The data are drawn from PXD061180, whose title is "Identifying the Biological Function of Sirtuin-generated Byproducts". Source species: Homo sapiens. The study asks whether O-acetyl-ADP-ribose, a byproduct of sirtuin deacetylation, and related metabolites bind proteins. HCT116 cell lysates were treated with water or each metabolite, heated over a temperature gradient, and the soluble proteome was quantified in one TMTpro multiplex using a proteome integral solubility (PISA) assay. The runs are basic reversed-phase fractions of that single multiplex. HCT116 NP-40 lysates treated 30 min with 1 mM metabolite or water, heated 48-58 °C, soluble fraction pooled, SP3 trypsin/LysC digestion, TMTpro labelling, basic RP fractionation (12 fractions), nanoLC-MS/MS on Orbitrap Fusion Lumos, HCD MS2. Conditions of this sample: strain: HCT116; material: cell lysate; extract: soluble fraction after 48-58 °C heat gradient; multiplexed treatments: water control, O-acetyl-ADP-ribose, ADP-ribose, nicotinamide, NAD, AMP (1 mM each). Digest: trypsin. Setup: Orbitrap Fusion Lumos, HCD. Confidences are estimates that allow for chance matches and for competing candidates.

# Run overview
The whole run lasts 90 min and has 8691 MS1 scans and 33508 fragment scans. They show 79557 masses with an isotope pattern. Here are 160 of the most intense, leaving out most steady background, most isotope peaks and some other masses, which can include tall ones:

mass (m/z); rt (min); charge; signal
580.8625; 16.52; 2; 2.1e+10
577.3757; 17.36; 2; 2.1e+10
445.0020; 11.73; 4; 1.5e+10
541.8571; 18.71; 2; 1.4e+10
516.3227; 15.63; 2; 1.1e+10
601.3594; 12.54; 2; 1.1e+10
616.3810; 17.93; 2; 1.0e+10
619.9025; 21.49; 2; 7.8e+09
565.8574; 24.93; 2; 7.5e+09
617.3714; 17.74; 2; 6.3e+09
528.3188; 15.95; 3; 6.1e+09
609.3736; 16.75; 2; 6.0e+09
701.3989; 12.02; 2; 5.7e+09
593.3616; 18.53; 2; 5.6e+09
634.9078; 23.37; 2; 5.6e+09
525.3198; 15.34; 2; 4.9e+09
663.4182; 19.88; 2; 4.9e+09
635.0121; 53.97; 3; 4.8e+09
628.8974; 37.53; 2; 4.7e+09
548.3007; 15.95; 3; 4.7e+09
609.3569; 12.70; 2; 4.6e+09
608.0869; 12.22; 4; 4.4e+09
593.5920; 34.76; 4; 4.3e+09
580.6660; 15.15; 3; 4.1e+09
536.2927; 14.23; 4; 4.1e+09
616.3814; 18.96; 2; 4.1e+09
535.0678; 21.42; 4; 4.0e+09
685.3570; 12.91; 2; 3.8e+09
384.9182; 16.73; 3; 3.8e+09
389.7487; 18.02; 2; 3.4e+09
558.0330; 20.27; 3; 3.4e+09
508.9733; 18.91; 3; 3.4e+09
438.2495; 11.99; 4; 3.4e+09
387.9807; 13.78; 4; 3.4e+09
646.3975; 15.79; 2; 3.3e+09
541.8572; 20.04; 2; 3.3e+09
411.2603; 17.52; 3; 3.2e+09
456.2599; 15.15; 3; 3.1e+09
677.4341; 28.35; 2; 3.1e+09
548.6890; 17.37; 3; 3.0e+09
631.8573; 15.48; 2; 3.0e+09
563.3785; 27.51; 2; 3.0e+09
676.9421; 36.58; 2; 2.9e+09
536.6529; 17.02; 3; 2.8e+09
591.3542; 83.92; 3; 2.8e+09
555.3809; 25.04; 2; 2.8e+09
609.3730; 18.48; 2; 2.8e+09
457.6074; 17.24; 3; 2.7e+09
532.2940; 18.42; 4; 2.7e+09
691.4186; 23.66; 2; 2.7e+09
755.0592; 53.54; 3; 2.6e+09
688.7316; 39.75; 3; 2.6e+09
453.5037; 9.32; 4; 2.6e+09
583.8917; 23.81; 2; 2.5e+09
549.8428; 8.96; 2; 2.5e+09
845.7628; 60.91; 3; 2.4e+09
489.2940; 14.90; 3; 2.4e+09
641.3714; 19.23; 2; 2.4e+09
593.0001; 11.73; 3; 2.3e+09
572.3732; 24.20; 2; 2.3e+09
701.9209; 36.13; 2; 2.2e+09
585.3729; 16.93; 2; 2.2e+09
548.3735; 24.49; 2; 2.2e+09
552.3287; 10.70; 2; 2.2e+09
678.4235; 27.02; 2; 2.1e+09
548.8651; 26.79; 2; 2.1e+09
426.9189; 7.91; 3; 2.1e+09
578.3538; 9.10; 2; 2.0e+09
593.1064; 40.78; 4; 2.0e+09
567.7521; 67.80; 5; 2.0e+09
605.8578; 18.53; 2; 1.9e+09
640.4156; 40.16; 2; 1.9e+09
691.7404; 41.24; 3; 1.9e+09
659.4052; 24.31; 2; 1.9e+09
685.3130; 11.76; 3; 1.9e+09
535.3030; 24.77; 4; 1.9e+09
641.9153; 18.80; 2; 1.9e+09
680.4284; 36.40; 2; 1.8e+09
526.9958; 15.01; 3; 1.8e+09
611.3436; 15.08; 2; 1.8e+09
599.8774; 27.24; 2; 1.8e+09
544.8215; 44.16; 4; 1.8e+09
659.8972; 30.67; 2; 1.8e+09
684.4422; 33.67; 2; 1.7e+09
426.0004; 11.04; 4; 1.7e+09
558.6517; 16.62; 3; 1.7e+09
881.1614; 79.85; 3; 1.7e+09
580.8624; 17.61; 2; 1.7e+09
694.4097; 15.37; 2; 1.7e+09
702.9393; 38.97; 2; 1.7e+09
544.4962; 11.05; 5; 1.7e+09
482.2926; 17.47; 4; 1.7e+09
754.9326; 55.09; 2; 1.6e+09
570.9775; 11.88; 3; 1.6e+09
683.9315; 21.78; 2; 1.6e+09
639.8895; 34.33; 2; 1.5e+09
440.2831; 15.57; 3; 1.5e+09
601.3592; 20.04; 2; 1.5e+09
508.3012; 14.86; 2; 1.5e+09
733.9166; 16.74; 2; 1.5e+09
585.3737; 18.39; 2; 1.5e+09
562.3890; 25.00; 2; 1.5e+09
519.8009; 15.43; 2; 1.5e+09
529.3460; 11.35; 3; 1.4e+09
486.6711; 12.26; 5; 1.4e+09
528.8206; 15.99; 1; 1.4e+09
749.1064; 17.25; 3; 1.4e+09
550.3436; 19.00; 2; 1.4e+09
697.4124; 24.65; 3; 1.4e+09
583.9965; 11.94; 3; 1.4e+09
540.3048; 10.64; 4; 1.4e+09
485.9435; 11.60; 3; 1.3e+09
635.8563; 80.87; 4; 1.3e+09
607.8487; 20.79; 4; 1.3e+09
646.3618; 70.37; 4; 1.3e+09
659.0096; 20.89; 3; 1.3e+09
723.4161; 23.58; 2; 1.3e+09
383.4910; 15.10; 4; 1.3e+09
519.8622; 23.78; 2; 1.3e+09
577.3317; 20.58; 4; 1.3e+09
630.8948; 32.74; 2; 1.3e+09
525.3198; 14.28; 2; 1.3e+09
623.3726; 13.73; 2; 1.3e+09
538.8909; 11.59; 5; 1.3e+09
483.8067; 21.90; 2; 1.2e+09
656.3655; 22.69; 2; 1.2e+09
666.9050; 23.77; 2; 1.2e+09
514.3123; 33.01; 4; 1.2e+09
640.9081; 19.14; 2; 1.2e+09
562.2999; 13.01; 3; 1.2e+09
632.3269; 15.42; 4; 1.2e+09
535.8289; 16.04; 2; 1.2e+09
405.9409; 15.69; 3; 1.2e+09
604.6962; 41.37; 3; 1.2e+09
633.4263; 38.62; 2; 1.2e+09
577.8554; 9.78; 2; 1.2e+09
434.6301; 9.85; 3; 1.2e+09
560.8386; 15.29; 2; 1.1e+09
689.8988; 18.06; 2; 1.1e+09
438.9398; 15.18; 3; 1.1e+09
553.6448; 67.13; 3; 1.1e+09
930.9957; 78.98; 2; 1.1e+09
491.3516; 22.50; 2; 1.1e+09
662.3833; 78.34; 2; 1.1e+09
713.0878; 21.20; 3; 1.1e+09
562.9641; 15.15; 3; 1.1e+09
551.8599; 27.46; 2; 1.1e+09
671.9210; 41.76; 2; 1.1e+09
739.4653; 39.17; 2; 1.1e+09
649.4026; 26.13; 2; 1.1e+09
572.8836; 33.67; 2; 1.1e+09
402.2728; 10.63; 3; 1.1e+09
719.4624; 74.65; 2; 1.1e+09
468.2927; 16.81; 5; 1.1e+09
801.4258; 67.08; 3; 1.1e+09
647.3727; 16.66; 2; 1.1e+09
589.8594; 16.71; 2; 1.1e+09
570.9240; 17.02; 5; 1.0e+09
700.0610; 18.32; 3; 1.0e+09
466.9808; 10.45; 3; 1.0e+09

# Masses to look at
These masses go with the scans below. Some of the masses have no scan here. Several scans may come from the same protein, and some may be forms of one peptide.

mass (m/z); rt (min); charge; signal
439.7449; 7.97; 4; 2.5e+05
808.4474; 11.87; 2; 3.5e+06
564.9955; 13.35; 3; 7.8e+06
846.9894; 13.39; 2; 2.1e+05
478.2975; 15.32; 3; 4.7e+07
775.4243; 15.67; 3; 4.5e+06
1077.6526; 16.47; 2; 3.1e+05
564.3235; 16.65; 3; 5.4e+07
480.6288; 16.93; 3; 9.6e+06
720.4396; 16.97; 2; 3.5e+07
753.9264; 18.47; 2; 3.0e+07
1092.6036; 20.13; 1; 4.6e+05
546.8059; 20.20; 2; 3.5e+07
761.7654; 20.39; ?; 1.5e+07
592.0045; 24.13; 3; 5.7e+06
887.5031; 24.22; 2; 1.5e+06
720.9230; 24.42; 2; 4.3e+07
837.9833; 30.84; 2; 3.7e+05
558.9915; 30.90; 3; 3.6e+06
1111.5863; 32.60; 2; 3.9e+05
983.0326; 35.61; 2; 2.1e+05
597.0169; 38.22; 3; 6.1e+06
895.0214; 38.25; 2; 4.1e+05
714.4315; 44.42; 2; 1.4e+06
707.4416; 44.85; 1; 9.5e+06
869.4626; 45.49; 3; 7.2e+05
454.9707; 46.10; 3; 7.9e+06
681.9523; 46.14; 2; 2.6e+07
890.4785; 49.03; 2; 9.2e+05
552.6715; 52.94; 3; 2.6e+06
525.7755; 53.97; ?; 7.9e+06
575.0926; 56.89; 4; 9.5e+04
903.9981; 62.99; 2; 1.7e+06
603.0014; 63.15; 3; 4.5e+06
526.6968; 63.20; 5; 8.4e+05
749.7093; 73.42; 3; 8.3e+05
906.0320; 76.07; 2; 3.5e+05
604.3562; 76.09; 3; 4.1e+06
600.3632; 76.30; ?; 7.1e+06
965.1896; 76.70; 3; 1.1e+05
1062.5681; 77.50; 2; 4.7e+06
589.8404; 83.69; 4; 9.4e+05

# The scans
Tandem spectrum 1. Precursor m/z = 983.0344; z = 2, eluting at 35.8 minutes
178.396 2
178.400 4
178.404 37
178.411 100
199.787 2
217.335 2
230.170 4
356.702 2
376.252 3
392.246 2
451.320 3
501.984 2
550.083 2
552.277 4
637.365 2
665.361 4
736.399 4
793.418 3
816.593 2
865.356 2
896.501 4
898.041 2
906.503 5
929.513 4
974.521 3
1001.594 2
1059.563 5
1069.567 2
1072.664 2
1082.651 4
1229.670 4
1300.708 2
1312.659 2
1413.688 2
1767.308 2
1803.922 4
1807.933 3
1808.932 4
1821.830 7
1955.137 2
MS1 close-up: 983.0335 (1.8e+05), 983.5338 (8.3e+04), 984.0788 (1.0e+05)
Plausible peptides:
1. (tmtpro)-SC(cam)IAGIYNETTK(tmtpro), 99%
Protein: Desmoplakin (DSP, P15924)
Assignments: 392.246 -> b1, 451.320 -> y1, 552.277 -> b2, 637.365 -> a3, 665.361 -> b3, 736.399 -> b4, 793.418 -> b5, 896.501 -> y5, 906.503 -> b6, 974.521 -> p-NH3++, 1059.563 -> y6, 1069.567 -> b7, 1229.670 -> y8, 1300.708 -> y9, 1312.659 -> b9, 1413.688 -> b10

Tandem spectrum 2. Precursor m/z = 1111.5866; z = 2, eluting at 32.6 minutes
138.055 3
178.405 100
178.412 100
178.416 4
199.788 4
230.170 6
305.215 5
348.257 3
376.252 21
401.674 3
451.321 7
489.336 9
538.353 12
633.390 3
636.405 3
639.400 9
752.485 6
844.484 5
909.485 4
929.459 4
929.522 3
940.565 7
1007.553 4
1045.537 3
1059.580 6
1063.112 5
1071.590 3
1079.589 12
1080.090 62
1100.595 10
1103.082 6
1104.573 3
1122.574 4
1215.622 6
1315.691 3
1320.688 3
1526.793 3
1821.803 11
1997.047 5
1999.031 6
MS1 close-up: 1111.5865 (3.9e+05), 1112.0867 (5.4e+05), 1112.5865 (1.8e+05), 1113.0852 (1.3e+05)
Plausible peptides:
1. (tmtpro)-ALGSGM(ox)AVDC(cam)STLTSK(tmtpro), 99%
Protein: Tumor-associated calcium signal transducer 2 (TACSTD2, P09758)
Assignments: 305.215 -> tag ion, 348.257 -> a1, 376.252 -> b1, 451.321 -> y1, 489.336 -> b2, 538.353 -> y2, 633.390 -> b4, 639.400 -> y3, 752.485 -> y4, 844.484 -> b7-CH4SO, 940.565 -> y6, 1007.553 -> b8, 1079.589 -> p-CH4SO++, 1100.595 -> y7, 1103.082 -> p-NH3++, 1104.573 -> b9-H2O, 1122.574 -> b9, 1215.622 -> y8

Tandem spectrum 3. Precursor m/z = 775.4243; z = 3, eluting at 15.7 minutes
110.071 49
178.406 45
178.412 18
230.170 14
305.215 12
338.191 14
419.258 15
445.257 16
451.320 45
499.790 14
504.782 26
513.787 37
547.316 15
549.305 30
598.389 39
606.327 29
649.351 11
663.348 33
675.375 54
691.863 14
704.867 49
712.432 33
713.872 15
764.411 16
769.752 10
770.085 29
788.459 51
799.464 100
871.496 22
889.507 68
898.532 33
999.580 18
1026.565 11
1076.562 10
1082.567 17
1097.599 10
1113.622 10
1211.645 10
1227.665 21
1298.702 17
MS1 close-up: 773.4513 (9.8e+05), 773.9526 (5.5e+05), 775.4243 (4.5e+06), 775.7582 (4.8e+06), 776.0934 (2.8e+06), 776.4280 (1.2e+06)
Plausible peptides:
1. (tmtpro)-NQQITHANNTVSNFK(tmtpro), 99%
Protein: Heat shock protein 105 kDa (HSPH1, Q92598)
Assignments: 110.071 -> Imm-H, 305.215 -> tag ion, 419.258 -> b1, 451.320 -> y1, 504.782 -> b6-H2O++, 513.787 -> b6++, 547.316 -> b2, 549.305 -> b7++, 598.389 -> y2, 606.327 -> b8++, 663.348 -> b9++, 675.375 -> b3, 704.867 -> b10-H2O++, 712.432 -> y3, 713.872 -> b10++, 769.752 -> p-NH3+++, 788.459 -> b4, 799.464 -> y4, 871.496 -> b5-H2O, 889.507 -> b5, 898.532 -> y5, 999.580 -> y6, 1026.565 -> b6, 1097.599 -> b7, 1113.622 -> y7, 1211.645 -> b8, 1227.665 -> y8, 1298.702 -> y9

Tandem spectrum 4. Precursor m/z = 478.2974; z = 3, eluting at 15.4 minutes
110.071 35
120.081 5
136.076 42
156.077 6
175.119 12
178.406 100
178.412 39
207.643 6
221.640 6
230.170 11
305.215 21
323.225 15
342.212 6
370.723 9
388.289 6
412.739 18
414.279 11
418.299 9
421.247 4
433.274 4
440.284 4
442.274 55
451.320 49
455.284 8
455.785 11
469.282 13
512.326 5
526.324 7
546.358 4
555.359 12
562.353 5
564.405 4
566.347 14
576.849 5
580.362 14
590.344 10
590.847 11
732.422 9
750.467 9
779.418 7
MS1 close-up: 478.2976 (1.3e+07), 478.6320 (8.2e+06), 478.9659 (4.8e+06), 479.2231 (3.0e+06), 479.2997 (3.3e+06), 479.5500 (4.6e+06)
Plausible peptides:
1. (tmtpro)-HIQGLEK(tmtpro), 98%
Protein: Eukaryotic translation initiation factor 2D (EIF2D, P41214)
Assignments: 110.071 -> Imm-H, 221.640 -> b1++, 305.215 -> tag ion, 342.212 -> b3++, 370.723 -> b4++, 414.279 -> a1, 442.274 -> b1, 451.320 -> y1, 555.359 -> b2, 562.353 -> y2-H2O, 580.362 -> y2, 750.467 -> y4

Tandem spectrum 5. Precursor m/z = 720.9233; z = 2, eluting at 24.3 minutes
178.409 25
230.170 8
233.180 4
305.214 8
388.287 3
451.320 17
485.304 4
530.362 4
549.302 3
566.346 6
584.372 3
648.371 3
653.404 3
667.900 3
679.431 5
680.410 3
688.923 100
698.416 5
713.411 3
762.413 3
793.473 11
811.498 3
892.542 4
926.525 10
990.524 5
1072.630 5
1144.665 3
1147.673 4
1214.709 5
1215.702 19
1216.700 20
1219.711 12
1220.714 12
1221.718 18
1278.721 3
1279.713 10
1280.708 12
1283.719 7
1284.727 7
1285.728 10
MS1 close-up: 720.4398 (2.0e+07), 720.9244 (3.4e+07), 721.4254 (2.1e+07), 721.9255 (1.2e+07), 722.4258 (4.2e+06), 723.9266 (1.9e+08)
Plausible peptides:
1. (tmtpro)-PM(ox)VNLDK(tmtpro), 85%
2. other, 15%
Protein: SAP domain-containing ribonucleoprotein (SARNP, P82979)
Assignments: 305.214 -> tag ion, 451.320 -> y1, 485.304 -> b2-CH4SO, 549.302 -> b2, 566.346 -> y2, 584.372 -> b3-CH4SO, 648.371 -> b3, 679.431 -> y3, 688.923 -> p-CH4SO++, 698.416 -> b4-CH4SO, 762.413 -> b4, 793.473 -> y4, 811.498 -> b5-CH4SO, 892.542 -> y5, 926.525 -> b6-CH4SO, 990.524 -> b6

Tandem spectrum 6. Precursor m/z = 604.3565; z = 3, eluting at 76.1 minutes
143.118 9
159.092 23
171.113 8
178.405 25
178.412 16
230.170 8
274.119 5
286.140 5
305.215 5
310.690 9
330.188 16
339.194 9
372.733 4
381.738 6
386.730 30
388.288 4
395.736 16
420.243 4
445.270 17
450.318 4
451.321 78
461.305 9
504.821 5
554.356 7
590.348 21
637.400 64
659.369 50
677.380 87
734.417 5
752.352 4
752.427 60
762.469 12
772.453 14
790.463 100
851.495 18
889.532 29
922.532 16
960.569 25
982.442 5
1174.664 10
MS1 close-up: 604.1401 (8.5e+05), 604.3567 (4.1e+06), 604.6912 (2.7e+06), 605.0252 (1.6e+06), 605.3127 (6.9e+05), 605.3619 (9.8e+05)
Plausible peptides:
1. (tmtpro)-GVESIVAVDWK(tmtpro), 99%
Protein: Eukaryotic translation initiation factor 2D (EIF2D, P41214)
Assignments: 143.118 -> int. VA-CO, 159.092 -> Imm-W, 171.113 -> int. VA, 286.140 -> int. AVD, 305.215 -> tag ion, 310.690 -> y2-NH3++, 451.321 -> y1, 461.305 -> b2, 590.348 -> b3, 637.400 -> y2, 659.369 -> b4-H2O, 677.380 -> b4, 734.417 -> y3-H2O, 752.427 -> y3, 762.469 -> a5, 772.453 -> b5-H2O, 790.463 -> b5, 851.495 -> y4, 889.532 -> b6, 922.532 -> y5, 960.569 -> b7, 1174.664 -> b9

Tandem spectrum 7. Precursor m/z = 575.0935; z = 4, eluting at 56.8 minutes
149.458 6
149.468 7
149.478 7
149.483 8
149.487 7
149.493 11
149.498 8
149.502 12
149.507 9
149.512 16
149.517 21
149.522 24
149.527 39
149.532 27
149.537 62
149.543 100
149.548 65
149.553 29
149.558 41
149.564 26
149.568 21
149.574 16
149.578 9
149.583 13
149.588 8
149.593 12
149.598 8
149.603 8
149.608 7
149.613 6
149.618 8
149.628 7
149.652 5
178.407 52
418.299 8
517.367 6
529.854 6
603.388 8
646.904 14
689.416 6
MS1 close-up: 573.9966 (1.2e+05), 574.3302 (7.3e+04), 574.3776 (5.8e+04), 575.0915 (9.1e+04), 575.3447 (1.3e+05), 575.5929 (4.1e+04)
Plausible peptides:
1. (tmtpro)-LVN(deam)GTSQSFIIRPQK(tmtpro), 75%
2. other, 25%
Protein: Focal adhesion kinase 1 (PTK2, Q05397), if the peptide is right
Assignments: 418.299 -> b1, 517.367 -> b2, 529.854 -> y6++, 603.388 -> y7++, 646.904 -> y8++, 689.416 -> b4

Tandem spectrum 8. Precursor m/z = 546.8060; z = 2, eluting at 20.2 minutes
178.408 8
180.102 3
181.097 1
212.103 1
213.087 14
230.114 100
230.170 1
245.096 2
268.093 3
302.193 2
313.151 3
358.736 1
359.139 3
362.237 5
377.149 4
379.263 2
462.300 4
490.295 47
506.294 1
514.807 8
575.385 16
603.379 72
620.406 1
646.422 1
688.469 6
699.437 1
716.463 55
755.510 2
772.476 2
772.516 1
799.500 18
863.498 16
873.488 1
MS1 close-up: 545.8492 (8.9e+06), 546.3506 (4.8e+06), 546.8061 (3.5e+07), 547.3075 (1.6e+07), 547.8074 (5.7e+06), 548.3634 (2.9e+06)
Plausible peptides:
1. (tmtpro)-GQILM(ox)PN, 98%
Protein: Large ribosomal subunit protein eL32 (RPL32, P62910)
Assignments: 212.103 -> y2-H2O, 213.087 -> y2-NH3, 230.114 -> y2, 245.096 -> int. M(ox)P, 313.151 -> y3-CH4SO, 359.139 -> y3-H2O, 362.237 -> b1, 377.149 -> y3, 462.300 -> a2, 490.295 -> b2, 514.807 -> p-CH4SO++, 575.385 -> a3, 603.379 -> b3, 688.469 -> a4, 699.437 -> b4-NH3, 716.463 -> b4, 799.500 -> b5-CH4SO, 863.498 -> b5

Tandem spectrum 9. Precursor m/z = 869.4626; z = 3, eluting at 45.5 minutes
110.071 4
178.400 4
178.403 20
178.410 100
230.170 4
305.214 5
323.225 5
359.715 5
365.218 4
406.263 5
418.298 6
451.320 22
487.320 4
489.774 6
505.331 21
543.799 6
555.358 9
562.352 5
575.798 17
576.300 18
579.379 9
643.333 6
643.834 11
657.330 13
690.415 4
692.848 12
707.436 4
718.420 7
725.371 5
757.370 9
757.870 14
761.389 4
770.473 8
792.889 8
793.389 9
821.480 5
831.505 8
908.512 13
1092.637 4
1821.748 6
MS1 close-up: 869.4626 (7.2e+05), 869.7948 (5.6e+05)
Plausible peptides:
1. (tmtpro)-LHYIM(ox)GDYAEALSNQQK(tmtpro) picked at isotope +1, 99%
Protein: Clustered mitochondria protein homolog (CLUH, O75153)
Assignments: 110.071 -> Imm-H, 305.214 -> tag ion, 359.715 -> b3++, 418.298 -> b1, 451.320 -> y1, 489.774 -> b5++, 555.358 -> b2, 562.352 -> y2-NH3, 575.798 -> b7++, 576.300 -> b7++ M+1, 579.379 -> y2, 657.330 -> b8++, 692.848 -> b9++, 707.436 -> y3, 718.420 -> b3, 757.370 -> b10++, 757.870 -> b10++ M+1, 792.889 -> b11++, 793.389 -> b11++ M+1, 821.480 -> y4, 831.505 -> b4, 908.512 -> y5, 1092.637 -> y7

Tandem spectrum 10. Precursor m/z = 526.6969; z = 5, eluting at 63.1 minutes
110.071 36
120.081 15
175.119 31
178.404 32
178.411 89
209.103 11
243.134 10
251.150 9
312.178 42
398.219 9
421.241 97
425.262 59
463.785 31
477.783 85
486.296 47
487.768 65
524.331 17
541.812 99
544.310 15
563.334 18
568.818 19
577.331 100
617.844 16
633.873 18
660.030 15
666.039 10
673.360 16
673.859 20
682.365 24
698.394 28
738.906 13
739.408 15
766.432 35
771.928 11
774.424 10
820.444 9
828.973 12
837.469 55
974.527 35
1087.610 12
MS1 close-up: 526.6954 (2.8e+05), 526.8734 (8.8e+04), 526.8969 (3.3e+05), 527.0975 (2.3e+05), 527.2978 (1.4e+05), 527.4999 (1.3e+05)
Plausible peptides:
1. (tmtpro)-ESGGPIELFFSMK(tmtpro)M(ox)K(tmtpro), 15%
2. (tmtpro)-ESGGPIELFFSM(ox)K(tmtpro)MK(tmtpro), 10%
3. other, 75%
Protein: Isoform 4 of Phospholipid-transporting ATPase ID (ATP8B2, P98198-4), if the peptide is right
Assignments for the leading candidate: 120.081 -> Imm-F, 698.394 -> y6++, 771.928 -> y7++, 974.527 -> b7, 1087.610 -> b8

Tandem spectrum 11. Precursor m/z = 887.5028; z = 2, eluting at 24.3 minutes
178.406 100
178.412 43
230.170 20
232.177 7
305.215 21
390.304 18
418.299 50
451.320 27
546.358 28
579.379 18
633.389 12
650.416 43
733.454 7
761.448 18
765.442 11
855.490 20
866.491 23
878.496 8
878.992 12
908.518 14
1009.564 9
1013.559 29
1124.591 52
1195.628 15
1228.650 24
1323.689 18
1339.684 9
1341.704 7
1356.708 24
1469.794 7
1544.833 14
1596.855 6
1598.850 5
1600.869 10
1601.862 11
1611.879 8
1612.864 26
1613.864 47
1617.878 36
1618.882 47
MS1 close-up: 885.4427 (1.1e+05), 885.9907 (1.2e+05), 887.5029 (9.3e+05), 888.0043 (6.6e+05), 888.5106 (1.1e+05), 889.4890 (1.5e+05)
Plausible peptides:
1. (tmtpro)-IQSQFTDAQK(tmtpro), 99%
Protein: Desmoplakin (DSP, P15924)
Assignments: 305.215 -> tag ion, 390.304 -> a1, 418.299 -> b1, 451.320 -> y1, 546.358 -> b2, 579.379 -> y2, 633.389 -> b3, 650.416 -> y3, 733.454 -> a4, 761.448 -> b4, 765.442 -> y4, 866.491 -> y5, 878.496 -> p-H2O++, 878.992 -> p-NH3++, 908.518 -> b5, 1009.564 -> b6, 1013.559 -> y6, 1124.591 -> b7, 1195.628 -> b8, 1228.650 -> y8, 1323.689 -> b9, 1339.684 -> y9-NH3, 1356.708 -> y9

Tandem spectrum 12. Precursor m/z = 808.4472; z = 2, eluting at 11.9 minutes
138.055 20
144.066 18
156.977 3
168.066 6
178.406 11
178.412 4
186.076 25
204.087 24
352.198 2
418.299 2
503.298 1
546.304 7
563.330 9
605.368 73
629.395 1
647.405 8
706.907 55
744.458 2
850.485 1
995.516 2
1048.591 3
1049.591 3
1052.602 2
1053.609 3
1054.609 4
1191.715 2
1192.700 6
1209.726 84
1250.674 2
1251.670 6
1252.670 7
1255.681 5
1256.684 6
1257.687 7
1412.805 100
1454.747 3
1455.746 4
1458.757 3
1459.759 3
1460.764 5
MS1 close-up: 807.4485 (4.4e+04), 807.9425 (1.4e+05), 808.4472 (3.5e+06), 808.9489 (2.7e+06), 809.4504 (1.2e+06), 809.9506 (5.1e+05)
Plausible peptides:
1. (tmtpro)-LT(O-HexNAc2)QPPPPR, 90%
Protein: Discoidin, CUB and LCCL domain-containing protein 2 (DCBLD2, Q96PD2)
Assignments: 138.055 -> HexNAc fragment, 144.066 -> HexNAc fragment, 168.066 -> HexNAc-2H2O, 186.076 -> HexNAc-H2O, 204.087 -> HexNAc, 352.198 -> y3-NH3, 418.299 -> b1, 546.304 -> y5-NH3, 563.330 -> y5, 605.368 -> Y0++, 629.395 -> b3-H2O, 647.405 -> b3, 706.907 -> Y1++, 744.458 -> b4, 1209.726 -> Y0, 1412.805 -> Y1

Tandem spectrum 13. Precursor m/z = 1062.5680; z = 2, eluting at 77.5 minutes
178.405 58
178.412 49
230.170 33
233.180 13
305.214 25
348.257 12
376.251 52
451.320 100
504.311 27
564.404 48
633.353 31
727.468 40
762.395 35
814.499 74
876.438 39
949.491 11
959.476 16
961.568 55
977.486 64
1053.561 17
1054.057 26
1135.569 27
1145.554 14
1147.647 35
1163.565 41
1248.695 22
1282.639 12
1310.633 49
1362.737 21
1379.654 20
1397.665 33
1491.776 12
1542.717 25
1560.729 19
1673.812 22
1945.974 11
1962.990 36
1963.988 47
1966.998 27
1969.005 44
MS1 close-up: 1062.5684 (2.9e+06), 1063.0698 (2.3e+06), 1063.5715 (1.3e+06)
Plausible peptides:
1. (tmtpro)-AQEENTWFSYLK(tmtpro), 99%
Protein: Soluble calcium-activated nucleotidase 1 (CANT1, Q8WVQ1)
Assignments: 305.214 -> tag ion, 348.257 -> a1, 376.251 -> b1, 451.320 -> y1, 504.311 -> b2, 564.404 -> y2, 633.353 -> b3, 727.468 -> y3, 762.395 -> b4, 814.499 -> y4, 876.438 -> b5, 949.491 -> a6, 959.476 -> b6-H2O, 961.568 -> y5, 977.486 -> b6, 1053.561 -> p-H2O++, 1054.057 -> p-NH3++, 1135.569 -> a7, 1145.554 -> b7-H2O, 1147.647 -> y6, 1163.565 -> b7, 1248.695 -> y7, 1282.639 -> a8, 1310.633 -> b8, 1362.737 -> y8, 1379.654 -> b9-H2O, 1397.665 -> b9, 1491.776 -> y9, 1542.717 -> b10-H2O, 1560.729 -> b10, 1673.812 -> b11

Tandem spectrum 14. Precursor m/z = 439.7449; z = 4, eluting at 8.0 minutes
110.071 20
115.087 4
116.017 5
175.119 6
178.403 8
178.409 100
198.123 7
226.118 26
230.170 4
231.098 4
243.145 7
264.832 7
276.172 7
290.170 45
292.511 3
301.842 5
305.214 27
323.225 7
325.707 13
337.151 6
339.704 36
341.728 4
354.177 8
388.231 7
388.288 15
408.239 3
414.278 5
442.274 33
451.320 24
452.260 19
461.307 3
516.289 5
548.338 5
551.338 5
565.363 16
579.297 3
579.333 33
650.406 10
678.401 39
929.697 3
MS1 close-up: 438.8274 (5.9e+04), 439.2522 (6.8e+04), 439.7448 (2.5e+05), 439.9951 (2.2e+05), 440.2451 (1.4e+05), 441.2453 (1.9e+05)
Plausible peptides:
1. (tmtpro)-HHVPQQC(cam)NK(tmtpro), 99%
Protein: Dual E2 ubiquitin-conjugating enzyme/E3 ubiquitin-protein ligase BIRC6 (BIRC6, Q9NR09)
Assignments: 110.071 -> Imm-H, 198.123 -> int. PQ-CO, 226.118 -> int. PQ, 290.170 -> b2++, 301.842 -> b5+++, 305.214 -> tag ion, 339.704 -> b3++, 354.177 -> int. PQQ, 388.231 -> b4++, 414.278 -> a1, 442.274 -> b1, 451.320 -> y1, 452.260 -> b5++, 516.289 -> b6++, 548.338 -> y2-NH3, 551.338 -> a2, 565.363 -> y2, 579.333 -> b2, 650.406 -> a3, 678.401 -> b3

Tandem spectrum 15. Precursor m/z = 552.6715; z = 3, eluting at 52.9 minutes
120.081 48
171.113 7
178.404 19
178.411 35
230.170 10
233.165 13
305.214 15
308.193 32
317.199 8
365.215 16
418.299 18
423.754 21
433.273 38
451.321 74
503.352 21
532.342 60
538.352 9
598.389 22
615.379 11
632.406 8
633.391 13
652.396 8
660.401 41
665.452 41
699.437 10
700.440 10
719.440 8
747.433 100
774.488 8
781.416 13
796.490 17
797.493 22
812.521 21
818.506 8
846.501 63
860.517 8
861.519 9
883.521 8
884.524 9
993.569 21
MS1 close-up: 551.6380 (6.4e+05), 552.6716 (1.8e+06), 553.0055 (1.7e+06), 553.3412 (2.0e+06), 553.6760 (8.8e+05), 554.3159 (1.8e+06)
Plausible peptides:
1. (tmtpro)-LNQISPTFK(tmtpro), 99%
Protein: Clustered mitochondria protein homolog (CLUH, O75153)
Assignments: 120.081 -> Imm-F, 305.214 -> tag ion, 418.299 -> b1, 451.321 -> y1, 532.342 -> b2, 598.389 -> y2, 632.406 -> a3, 660.401 -> b3, 699.437 -> y3, 796.490 -> y4, 860.517 -> b5, 883.521 -> y5

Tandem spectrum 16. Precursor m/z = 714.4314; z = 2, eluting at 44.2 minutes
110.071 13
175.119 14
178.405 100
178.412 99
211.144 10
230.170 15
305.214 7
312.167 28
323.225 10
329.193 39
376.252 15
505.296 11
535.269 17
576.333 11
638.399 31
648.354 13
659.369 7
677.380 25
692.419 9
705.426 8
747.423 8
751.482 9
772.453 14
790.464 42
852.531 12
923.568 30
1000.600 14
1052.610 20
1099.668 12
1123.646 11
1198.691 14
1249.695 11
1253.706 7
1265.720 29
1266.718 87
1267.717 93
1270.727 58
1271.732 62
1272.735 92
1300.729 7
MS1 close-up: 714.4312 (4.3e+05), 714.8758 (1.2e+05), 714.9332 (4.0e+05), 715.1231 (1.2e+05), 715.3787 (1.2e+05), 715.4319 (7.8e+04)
Plausible peptides:
1. (tmtpro)-AEATIPLVPGR, 99%
Protein: NEDD4 family-interacting protein 1 (NDFIP1, Q9BT67)
Assignments: 175.119 -> y1, 305.214 -> tag ion, 312.167 -> y3-NH3, 329.193 -> y3, 376.252 -> b1, 505.296 -> b2, 576.333 -> b3, 638.399 -> y6, 659.369 -> b4-H2O, 677.380 -> b4, 705.426 -> p-H2O++, 751.482 -> y7, 772.453 -> b5-H2O, 790.464 -> b5, 852.531 -> y8, 923.568 -> y9, 1000.600 -> b7, 1052.610 -> y10, 1099.668 -> b8

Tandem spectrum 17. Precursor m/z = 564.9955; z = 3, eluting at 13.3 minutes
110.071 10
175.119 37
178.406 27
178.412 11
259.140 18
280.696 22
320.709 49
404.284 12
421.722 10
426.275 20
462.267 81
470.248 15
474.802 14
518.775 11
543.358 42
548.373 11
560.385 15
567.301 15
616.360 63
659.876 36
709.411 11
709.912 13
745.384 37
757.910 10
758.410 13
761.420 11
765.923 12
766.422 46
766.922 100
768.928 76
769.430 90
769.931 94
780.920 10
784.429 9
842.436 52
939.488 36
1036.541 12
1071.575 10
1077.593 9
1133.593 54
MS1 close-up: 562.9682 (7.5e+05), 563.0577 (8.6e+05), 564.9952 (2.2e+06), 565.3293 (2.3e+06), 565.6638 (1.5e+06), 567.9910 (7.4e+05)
Plausible peptides:
1. (tmtpro)-VRPPPPPADSVTR, 99%
Protein: Amyloid beta precursor protein binding family B member 2 (APBB2, Q92870)
Assignments: 175.119 -> y1, 259.140 -> y2-NH3, 280.696 -> b2++, 320.709 -> b3-NH3++, 404.284 -> b1, 421.722 -> y8++, 426.275 -> b5++, 462.267 -> y4, 470.248 -> y9++, 474.802 -> b6++, 518.775 -> y10++, 543.358 -> b2-NH3, 560.385 -> b2, 567.301 -> y11++, 616.360 -> b9++, 659.876 -> b10++, 709.411 -> b11++, 709.912 -> b11++ M+1, 745.384 -> y7, 842.436 -> y8, 939.488 -> y9, 1036.541 -> y10, 1133.593 -> y11

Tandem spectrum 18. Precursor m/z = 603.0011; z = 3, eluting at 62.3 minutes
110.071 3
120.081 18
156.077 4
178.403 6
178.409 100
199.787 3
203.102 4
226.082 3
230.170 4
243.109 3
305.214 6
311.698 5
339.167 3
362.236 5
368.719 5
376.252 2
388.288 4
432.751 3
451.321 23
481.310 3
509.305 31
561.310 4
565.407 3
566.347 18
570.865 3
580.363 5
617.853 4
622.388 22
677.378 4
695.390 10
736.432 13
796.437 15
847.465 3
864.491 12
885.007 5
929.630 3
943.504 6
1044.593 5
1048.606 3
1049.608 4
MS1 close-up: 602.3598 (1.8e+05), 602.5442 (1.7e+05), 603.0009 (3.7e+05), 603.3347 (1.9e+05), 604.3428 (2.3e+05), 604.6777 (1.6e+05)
Plausible peptides:
1. (tmtpro)-GFLNQFTEDK(tmtpro), 99%
Protein: Focal adhesion kinase 1 (PTK2, Q05397)
Assignments: 120.081 -> Imm-F, 243.109 -> int. NQ, 305.214 -> tag ion, 362.236 -> b1, 451.321 -> y1, 481.310 -> a2, 509.305 -> b2, 566.347 -> y2, 622.388 -> b3, 677.378 -> y3-H2O, 695.390 -> y3, 736.432 -> b4, 796.437 -> y4, 847.465 -> b5-NH3, 864.491 -> b5, 943.504 -> y5

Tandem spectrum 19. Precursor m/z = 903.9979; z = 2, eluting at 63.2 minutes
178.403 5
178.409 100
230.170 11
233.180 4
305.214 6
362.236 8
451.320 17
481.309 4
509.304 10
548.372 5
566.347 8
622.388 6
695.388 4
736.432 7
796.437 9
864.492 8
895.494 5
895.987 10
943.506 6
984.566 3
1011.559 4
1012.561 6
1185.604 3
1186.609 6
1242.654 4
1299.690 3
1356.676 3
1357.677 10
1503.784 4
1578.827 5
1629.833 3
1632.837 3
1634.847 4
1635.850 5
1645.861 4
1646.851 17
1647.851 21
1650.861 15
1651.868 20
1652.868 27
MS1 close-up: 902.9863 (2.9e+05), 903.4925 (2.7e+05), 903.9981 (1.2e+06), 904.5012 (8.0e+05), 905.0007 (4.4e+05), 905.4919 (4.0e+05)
The same neutral mass as scan 18, in a different charge state. Shared peaks include that scan's b3, b4, b5, y1, y2, y3, y4 and y5.
Plausible peptides:
1. (tmtpro)-GFLNQFTEDK(tmtpro), 99%
Protein: Focal adhesion kinase 1 (PTK2, Q05397)
Assignments: 305.214 -> tag ion, 362.236 -> b1, 451.320 -> y1, 481.309 -> a2, 509.304 -> b2, 566.347 -> y2, 622.388 -> b3, 695.388 -> y3, 736.432 -> b4, 796.437 -> y4, 864.492 -> b5, 943.506 -> y5, 1011.559 -> b6, 1185.604 -> y7, 1356.676 -> b9

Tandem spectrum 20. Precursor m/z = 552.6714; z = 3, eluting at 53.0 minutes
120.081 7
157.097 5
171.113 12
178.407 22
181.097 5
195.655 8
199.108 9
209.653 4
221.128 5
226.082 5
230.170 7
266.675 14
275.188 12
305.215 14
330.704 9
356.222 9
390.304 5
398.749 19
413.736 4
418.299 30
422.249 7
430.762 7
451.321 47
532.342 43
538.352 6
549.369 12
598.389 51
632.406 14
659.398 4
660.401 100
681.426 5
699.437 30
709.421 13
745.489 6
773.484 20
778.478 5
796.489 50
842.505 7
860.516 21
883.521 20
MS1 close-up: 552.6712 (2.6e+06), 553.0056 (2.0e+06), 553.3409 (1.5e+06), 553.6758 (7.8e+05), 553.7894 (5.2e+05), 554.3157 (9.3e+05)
Same precursor as scan 15 and at about the same time. Shared peaks include that scan's b2, b3, b5, y1, y2, y3, y4 and y5.
Plausible peptides:
1. (tmtpro)-LNQISPTFK(tmtpro), 99%
Protein: Clustered mitochondria protein homolog (CLUH, O75153)
Assignments: 120.081 -> Imm-F, 171.113 -> int. PT-CO, 181.097 -> int. PT-H2O, 199.108 -> int. PT, 305.215 -> tag ion, 390.304 -> a1, 398.749 -> y4++, 418.299 -> b1, 451.321 -> y1, 532.342 -> b2, 598.389 -> y2, 632.406 -> a3, 660.401 -> b3, 681.426 -> y3-H2O, 699.437 -> y3, 745.489 -> a4, 773.484 -> b4, 778.478 -> y4-H2O, 796.489 -> y4, 842.505 -> b5-H2O, 860.516 -> b5, 883.521 -> y5

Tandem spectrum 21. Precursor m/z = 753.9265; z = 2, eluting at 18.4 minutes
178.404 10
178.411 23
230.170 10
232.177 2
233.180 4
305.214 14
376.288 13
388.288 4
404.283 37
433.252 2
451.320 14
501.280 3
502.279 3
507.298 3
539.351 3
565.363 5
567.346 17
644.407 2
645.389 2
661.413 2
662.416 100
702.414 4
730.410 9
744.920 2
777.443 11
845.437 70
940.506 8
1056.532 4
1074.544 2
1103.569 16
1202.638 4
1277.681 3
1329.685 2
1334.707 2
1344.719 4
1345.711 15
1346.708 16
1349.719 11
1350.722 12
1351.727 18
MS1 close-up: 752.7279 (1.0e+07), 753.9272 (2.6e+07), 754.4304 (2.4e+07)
Plausible peptides:
1. (tmtpro)-VYYDPNK(tmtpro), 99%
Protein: WD repeat-containing protein 70 (WDR70, Q9NW82)
Assignments: 305.214 -> tag ion, 376.288 -> a1, 404.283 -> b1, 451.320 -> y1, 539.351 -> a2, 565.363 -> y2, 567.346 -> b2, 644.407 -> y3-H2O, 645.389 -> y3-NH3, 662.416 -> y3, 702.414 -> a3, 730.410 -> b3, 744.920 -> p-H2O++, 777.443 -> y4, 845.437 -> b4, 940.506 -> y5, 1056.532 -> b6, 1103.569 -> y6

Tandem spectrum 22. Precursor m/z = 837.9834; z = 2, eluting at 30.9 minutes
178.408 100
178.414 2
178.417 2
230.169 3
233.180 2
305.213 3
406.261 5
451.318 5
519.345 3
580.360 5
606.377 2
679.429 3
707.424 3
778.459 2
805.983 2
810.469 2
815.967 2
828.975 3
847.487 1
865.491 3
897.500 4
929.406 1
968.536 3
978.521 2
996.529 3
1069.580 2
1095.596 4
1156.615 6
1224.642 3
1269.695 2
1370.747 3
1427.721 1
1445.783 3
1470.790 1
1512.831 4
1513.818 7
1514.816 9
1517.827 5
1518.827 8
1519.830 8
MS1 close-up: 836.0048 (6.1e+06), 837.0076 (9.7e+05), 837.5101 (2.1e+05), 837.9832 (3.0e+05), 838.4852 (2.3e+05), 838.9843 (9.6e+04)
Plausible peptides:
1. (tmtpro)-TISTASMVEK(tmtpro), 99%
Protein: Heat shock protein 105 kDa (HSPH1, Q92598)
Assignments: 305.213 -> tag ion, 406.261 -> b1, 451.318 -> y1, 519.345 -> b2, 580.360 -> y2, 606.377 -> b3, 679.429 -> y3, 707.424 -> b4, 778.459 -> b5, 810.469 -> y4, 828.975 -> p-H2O++, 847.487 -> b6-H2O, 865.491 -> b6, 897.500 -> y5, 968.536 -> y6, 978.521 -> b7-H2O, 996.529 -> b7, 1069.580 -> y7, 1095.596 -> b8, 1156.615 -> y8, 1224.642 -> b9, 1269.695 -> y9

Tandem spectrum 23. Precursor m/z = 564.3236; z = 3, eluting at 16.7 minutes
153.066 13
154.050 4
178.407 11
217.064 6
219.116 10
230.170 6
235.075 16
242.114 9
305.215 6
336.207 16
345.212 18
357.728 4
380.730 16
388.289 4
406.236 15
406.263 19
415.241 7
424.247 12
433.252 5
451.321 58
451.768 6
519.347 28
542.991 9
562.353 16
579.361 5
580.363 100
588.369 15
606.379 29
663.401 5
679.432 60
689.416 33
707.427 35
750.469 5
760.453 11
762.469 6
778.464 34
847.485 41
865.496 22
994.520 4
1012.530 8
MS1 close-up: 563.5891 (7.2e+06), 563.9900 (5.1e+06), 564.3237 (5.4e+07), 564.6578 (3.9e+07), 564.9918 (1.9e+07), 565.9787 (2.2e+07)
Compared with scan 22, the neutral mass is about 16.00 Da heavier. The peaks in common include scan 22's b2, b3, b4, b5, b6, y1, y2 and y3. Moved by the same mass: scan 22's b7 to 1012.530.
Plausible peptides:
1. (tmtpro)-TISTASM(ox)VEK(tmtpro), 99%
Protein: Heat shock protein 105 kDa (HSPH1, Q92598)
Assignments: 217.064 -> int. SM(ox)-H2O, 235.075 -> int. SM(ox), 305.215 -> tag ion, 406.263 -> b1, 451.321 -> y1, 519.347 -> b2, 542.991 -> p-CH4SO+++, 562.353 -> y2-H2O, 580.363 -> y2, 588.369 -> b3-H2O, 606.379 -> b3, 679.432 -> y3, 689.416 -> b4-H2O, 707.427 -> b4, 750.469 -> a5, 760.453 -> b5-H2O, 762.469 -> y4-CH4SO, 778.464 -> b5, 847.485 -> b6-H2O, 865.496 -> b6, 994.520 -> b7-H2O, 1012.530 -> b7

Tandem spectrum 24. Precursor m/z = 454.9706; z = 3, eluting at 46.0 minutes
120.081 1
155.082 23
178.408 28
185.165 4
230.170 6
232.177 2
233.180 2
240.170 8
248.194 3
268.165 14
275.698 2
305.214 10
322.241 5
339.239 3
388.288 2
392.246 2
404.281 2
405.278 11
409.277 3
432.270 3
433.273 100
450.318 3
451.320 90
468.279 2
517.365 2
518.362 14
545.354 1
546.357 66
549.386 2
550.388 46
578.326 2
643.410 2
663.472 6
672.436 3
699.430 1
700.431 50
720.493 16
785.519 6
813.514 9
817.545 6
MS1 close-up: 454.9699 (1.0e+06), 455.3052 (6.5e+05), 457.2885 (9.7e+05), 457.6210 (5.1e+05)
Plausible peptides:
1. (tmtpro)-QIPGLVK(tmtpro), 99%
Protein: Clustered mitochondria protein homolog (CLUH, O75153)
Assignments: 155.082 -> int. PG, 268.165 -> int. IPG, 275.698 -> y2++, 305.214 -> tag ion, 405.278 -> a1, 409.277 -> y5++, 433.273 -> b1, 451.320 -> y1, 518.362 -> a2, 546.357 -> b2, 550.388 -> y2, 643.410 -> b3, 663.472 -> y3, 672.436 -> a4, 700.431 -> b4, 720.493 -> y4, 785.519 -> a5, 813.514 -> b5, 817.545 -> y5

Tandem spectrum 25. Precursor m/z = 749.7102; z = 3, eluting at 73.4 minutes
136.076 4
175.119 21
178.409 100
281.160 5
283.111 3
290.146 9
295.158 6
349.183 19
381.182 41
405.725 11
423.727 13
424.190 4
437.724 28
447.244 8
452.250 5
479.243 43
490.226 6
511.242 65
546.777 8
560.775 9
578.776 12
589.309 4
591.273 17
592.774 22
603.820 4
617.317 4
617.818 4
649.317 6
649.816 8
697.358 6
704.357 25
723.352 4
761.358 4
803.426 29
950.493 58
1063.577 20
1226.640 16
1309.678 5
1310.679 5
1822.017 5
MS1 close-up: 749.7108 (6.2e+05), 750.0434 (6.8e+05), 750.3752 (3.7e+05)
Plausible peptides:
1. (tmtpro)-M(ox)HGDLM(ox)YLFVITAEDR, 99%
Protein: Clustered mitochondria protein homolog (CLUH, O75153)
Assignments: 136.076 -> Imm-Y, 175.119 -> y1, 290.146 -> y2, 295.158 -> b2++, 381.182 -> b4++, 424.190 -> int. LM(ox)Y, 437.724 -> b5++, 452.250 -> b1, 490.226 -> y4, 511.242 -> b6++, 589.309 -> b2, 591.273 -> y5, 592.774 -> b7++, 649.317 -> b8++, 649.816 -> b8++ M+1, 697.358 -> b4-CH4SO, 704.357 -> y6, 761.358 -> b4, 803.426 -> y7, 950.493 -> y8, 1063.577 -> y9, 1226.640 -> y10, 1309.678 -> y11-CH4SO, 1310.679 -> y11-CH4SO M+1

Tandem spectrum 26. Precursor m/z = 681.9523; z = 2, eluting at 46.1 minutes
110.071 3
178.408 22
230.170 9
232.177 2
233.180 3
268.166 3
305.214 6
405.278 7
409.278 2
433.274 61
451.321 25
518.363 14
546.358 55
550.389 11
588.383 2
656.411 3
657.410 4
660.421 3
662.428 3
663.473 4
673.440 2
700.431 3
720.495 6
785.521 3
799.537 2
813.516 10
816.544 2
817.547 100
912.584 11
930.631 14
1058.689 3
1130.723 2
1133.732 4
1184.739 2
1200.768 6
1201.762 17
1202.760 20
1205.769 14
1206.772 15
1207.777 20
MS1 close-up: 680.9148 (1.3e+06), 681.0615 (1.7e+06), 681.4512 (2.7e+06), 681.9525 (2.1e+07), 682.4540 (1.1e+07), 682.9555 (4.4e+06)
Same neutral mass as scan 24, in a different charge state and at about the same time. Shared peaks include scan 24's b4, b5, y1, y2, y3, y4, y5 and y5++.
Plausible peptides:
1. (tmtpro)-QIPGLVK(tmtpro), 99%
Protein: Clustered mitochondria protein homolog (CLUH, O75153)
Assignments: 268.166 -> int. IPG, 305.214 -> tag ion, 405.278 -> a1, 409.278 -> y5++, 433.274 -> b1, 451.321 -> y1, 518.363 -> a2, 546.358 -> b2, 550.389 -> y2, 663.473 -> y3, 673.440 -> p-NH3++, 700.431 -> b4, 720.495 -> y4, 785.521 -> a5, 813.516 -> b5, 817.547 -> y5, 912.584 -> b6, 930.631 -> y6

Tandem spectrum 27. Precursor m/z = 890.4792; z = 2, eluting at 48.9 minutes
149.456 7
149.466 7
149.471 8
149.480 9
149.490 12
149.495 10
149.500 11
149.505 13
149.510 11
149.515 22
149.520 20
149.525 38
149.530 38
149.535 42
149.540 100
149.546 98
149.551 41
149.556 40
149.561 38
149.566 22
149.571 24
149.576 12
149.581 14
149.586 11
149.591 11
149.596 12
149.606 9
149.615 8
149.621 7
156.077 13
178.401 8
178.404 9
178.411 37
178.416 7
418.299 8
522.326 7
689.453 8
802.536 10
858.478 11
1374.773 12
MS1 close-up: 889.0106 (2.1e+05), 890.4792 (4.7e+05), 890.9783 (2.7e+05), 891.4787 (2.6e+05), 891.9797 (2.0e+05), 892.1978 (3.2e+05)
Plausible peptides:
1. (tmtpro)-ITGIITTGSTM(ox)VEH, 60%
2. other, 40%
Protein: Discoidin, CUB and LCCL domain-containing protein 2 (DCBLD2, Q96PD2), if the peptide is right
Assignments: 156.077 -> y1, 418.299 -> b1, 689.453 -> b4, 802.536 -> b5, 858.478 -> p-CH4SO++

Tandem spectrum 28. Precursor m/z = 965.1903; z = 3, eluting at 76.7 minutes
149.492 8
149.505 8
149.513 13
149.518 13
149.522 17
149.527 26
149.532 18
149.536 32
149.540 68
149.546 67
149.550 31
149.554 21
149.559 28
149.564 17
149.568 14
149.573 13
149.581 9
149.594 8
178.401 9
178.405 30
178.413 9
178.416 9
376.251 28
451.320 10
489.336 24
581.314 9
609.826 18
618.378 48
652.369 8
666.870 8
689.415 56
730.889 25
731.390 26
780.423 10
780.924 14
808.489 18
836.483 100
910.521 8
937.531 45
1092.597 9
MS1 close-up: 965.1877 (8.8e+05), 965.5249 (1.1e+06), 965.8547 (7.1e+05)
Plausible peptides:
1. (tmtpro)-ELYLSHNGIEVIEGLENNNK(tmtpro), 90%
Protein: Protein phosphatase 1 regulatory subunit 7 (PPP1R7, Q15435)
Assignments: 451.320 -> y1, 581.314 -> b7++, 609.826 -> b8++, 730.889 -> b10++, 731.390 -> b10++ M+1, 780.423 -> b11++, 780.924 -> b11++ M+1, 910.521 -> b5, 1092.597 -> y7

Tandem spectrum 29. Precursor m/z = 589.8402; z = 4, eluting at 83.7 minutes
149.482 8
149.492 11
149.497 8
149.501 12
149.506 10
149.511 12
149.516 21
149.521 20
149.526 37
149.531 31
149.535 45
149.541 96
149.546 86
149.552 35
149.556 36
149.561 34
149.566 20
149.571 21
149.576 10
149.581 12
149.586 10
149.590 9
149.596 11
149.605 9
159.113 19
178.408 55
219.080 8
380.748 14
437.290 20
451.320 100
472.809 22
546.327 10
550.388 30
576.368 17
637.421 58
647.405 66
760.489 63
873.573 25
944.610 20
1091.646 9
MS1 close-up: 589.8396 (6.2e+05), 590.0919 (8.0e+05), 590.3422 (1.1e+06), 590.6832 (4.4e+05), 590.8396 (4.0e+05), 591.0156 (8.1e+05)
Plausible peptides:
1. (tmtpro)-SALALLAM(ox)AQSGDAVSVK(tmtpro), 99%
Protein: Glutamine and serine-rich protein 1 (QSER1, Q2KHR3)
Assignments: 451.320 -> y1, 550.388 -> y2, 576.368 -> b3, 637.421 -> y3, 647.405 -> b4, 760.489 -> b5, 873.573 -> b6, 944.610 -> b7, 1091.646 -> b8

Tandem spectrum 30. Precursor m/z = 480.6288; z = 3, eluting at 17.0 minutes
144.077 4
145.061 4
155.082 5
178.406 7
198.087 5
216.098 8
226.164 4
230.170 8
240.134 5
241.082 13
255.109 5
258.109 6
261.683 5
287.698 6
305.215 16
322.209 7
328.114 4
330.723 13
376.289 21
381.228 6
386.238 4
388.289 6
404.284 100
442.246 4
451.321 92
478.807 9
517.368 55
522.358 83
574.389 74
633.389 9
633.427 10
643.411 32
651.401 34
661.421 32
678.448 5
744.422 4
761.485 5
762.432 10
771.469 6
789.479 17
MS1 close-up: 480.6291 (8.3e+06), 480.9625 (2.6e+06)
Plausible peptides:
1. (tmtpro)-VLGSQEAK(tmtpro), 99%
Protein: EH domain-binding protein 1-like protein 1 (EHBP1L1, Q8N3D4)
Assignments: 145.061 -> int. GS, 198.087 -> int. SQ-H2O, 216.098 -> int. SQ, 226.164 -> y1++, 258.109 -> int. QE, 261.683 -> y2++, 305.215 -> tag ion, 376.289 -> a1, 381.228 -> y4-H2O++, 404.284 -> b1, 451.321 -> y1, 517.368 -> b2, 522.358 -> y2, 574.389 -> b3, 633.389 -> y3-H2O, 633.427 -> a4, 643.411 -> b4-H2O, 651.401 -> y3, 661.421 -> b4, 761.485 -> a5, 762.432 -> y4-NH3, 771.469 -> b5-H2O, 789.479 -> b5

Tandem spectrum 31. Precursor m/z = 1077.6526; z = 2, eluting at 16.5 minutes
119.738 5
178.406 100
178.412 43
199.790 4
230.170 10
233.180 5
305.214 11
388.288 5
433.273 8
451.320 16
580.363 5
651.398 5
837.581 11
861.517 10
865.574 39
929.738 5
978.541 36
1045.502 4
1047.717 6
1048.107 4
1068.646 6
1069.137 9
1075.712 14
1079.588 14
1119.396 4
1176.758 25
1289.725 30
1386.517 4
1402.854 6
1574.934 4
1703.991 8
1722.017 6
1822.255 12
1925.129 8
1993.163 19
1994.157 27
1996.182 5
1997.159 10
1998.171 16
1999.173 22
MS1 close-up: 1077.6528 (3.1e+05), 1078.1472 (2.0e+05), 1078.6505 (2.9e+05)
Plausible peptides:
1. (tmtpro)-QK(tmtpro)PITPETAEK(tmtpro), 99%
Protein: Cell division control protein 42 homolog (CDC42, P60953)
Assignments: 305.214 -> tag ion, 433.273 -> b1, 451.320 -> y1, 580.363 -> y2, 651.398 -> y3, 837.581 -> a2, 861.517 -> y10++, 865.574 -> b2, 978.541 -> y6, 1047.717 -> a4, 1068.646 -> p-H2O++, 1069.137 -> p-NH3++, 1075.712 -> b4, 1079.588 -> y7, 1176.758 -> b5, 1289.725 -> y9, 1402.854 -> b7, 1574.934 -> b9, 1703.991 -> b10, 1722.017 -> y10

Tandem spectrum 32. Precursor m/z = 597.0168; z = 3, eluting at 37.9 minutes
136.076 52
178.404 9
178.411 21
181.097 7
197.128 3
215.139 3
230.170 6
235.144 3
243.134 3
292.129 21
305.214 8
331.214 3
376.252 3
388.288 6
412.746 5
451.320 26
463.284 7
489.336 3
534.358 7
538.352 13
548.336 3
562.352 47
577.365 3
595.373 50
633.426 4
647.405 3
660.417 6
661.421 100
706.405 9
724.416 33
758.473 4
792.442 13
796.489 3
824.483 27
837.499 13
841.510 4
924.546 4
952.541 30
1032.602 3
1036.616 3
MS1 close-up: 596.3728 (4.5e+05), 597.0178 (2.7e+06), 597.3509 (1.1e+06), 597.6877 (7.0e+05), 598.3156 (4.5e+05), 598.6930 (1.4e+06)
Plausible peptides:
1. (tmtpro)-TGVVYQIEGSK(tmtpro), 99%
Protein: Soluble calcium-activated nucleotidase 1 (CANT1, Q8WVQ1)
Assignments: 136.076 -> Imm-Y, 215.139 -> int. IE-CO, 243.134 -> int. IE, 292.129 -> int. YQ, 305.214 -> tag ion, 451.320 -> y1, 463.284 -> b2, 534.358 -> a3, 538.352 -> y2, 562.352 -> b3, 577.365 -> y3-H2O, 595.373 -> y3, 633.426 -> a4, 661.421 -> b4, 706.405 -> y4-H2O, 724.416 -> y4, 796.489 -> a5, 824.483 -> b5, 837.499 -> y5, 924.546 -> a6, 952.541 -> b6

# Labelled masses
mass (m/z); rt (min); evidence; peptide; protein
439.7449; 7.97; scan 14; (tmtpro)-HHVPQQC(cam)NK(tmtpro); BIRC6
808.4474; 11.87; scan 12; (tmtpro)-LT(O-HexNAc2)QPPPPR; DCBLD2
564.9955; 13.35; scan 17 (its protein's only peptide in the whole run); (tmtpro)-VRPPPPPADSVTR; APBB2 (rests on one peptide)
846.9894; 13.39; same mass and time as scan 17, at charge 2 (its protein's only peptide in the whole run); (tmtpro)-VRPPPPPADSVTR; APBB2 (rests on one peptide)
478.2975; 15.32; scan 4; (tmtpro)-HIQGLEK(tmtpro); EIF2D
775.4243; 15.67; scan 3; (tmtpro)-NQQITHANNTVSNFK(tmtpro); HSPH1
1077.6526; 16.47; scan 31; (tmtpro)-QK(tmtpro)PITPETAEK(tmtpro); CDC42
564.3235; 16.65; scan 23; (tmtpro)-TISTASM(ox)VEK(tmtpro); HSPH1
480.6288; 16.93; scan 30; (tmtpro)-VLGSQEAK(tmtpro); EHBP1L1
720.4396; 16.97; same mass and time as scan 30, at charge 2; (tmtpro)-VLGSQEAK(tmtpro); EHBP1L1
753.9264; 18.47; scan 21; (tmtpro)-VYYDPNK(tmtpro); WDR70
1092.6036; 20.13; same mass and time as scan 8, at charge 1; (tmtpro)-GQILM(ox)PN; RPL32
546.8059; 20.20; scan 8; (tmtpro)-GQILM(ox)PN; RPL32
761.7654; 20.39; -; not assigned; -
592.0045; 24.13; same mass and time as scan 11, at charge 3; (tmtpro)-IQSQFTDAQK(tmtpro); DSP
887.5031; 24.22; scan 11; (tmtpro)-IQSQFTDAQK(tmtpro); DSP
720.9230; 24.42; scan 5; (tmtpro)-PM(ox)VNLDK(tmtpro); SARNP
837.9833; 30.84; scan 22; (tmtpro)-TISTASMVEK(tmtpro); HSPH1
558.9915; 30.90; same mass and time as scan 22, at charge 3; (tmtpro)-TISTASMVEK(tmtpro); HSPH1
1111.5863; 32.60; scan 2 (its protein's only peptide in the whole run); (tmtpro)-ALGSGM(ox)AVDC(cam)STLTSK(tmtpro); TACSTD2 (rests on one peptide)
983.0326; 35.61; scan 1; (tmtpro)-SC(cam)IAGIYNETTK(tmtpro); DSP
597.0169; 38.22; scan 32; (tmtpro)-TGVVYQIEGSK(tmtpro); CANT1
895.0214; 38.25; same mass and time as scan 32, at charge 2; (tmtpro)-TGVVYQIEGSK(tmtpro); CANT1
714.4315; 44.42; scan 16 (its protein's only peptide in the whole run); (tmtpro)-AEATIPLVPGR; NDFIP1 (rests on one peptide)
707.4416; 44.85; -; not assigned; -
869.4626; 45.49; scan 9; (tmtpro)-LHYIM(ox)GDYAEALSNQQK(tmtpro) picked at isotope +1; CLUH
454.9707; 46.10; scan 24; (tmtpro)-QIPGLVK(tmtpro); CLUH
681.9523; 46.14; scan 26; (tmtpro)-QIPGLVK(tmtpro); CLUH
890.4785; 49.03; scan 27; (tmtpro)-ITGIITTGSTM(ox)VEH (uncertain); DCBLD2, if the peptide is right
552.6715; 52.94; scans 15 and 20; (tmtpro)-LNQISPTFK(tmtpro); CLUH
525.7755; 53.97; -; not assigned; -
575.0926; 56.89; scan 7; (tmtpro)-LVN(deam)GTSQSFIIRPQK(tmtpro) (uncertain); PTK2, if the peptide is right
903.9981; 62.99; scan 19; (tmtpro)-GFLNQFTEDK(tmtpro); PTK2
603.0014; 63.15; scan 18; (tmtpro)-GFLNQFTEDK(tmtpro); PTK2
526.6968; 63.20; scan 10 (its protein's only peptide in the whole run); (tmtpro)-ESGGPIELFFSMK(tmtpro)M(ox)K(tmtpro) (only a guess); ATP8B2, if the peptide is right (rests on one peptide)
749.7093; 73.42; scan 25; (tmtpro)-M(ox)HGDLM(ox)YLFVITAEDR; CLUH
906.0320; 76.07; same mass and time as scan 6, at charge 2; (tmtpro)-GVESIVAVDWK(tmtpro); EIF2D
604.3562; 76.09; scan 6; (tmtpro)-GVESIVAVDWK(tmtpro); EIF2D
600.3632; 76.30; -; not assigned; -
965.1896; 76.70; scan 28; (tmtpro)-ELYLSHNGIEVIEGLENNNK(tmtpro); PPP1R7
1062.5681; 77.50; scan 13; (tmtpro)-AQEENTWFSYLK(tmtpro); CANT1
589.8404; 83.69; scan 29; (tmtpro)-SALALLAM(ox)AQSGDAVSVK(tmtpro); QSER1

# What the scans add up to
- Scans 1 and 11: 2 peptides of Desmoplakin (DSP, P15924). These scans cover residues 608-617 and 2258-2269 of its 2871 residues.
- Scans 3, 22 and 23: 2 peptides of Heat shock protein 105 kDa (HSPH1, Q92598). These scans cover residues 54-68 and 491-500 of its 858 residues.
- Scans 4 and 6: 2 peptides of Eukaryotic translation initiation factor 2D (EIF2D, P41214). These scans cover residues 338-348 and 570-576 of its 584 residues.
- Scans 9, 15, 20, 24, 25 and 26: 4 peptides of Clustered mitochondria protein homolog (CLUH, O75153). These scans cover residues 232-247, 286-294, 754-760 and 1029-1045 of its 1309 residues.
- Scans 13 and 32: 2 peptides of Soluble calcium-activated nucleotidase 1 (CANT1, Q8WVQ1). These scans cover residues 119-130 and 184-194 of its 401 residues.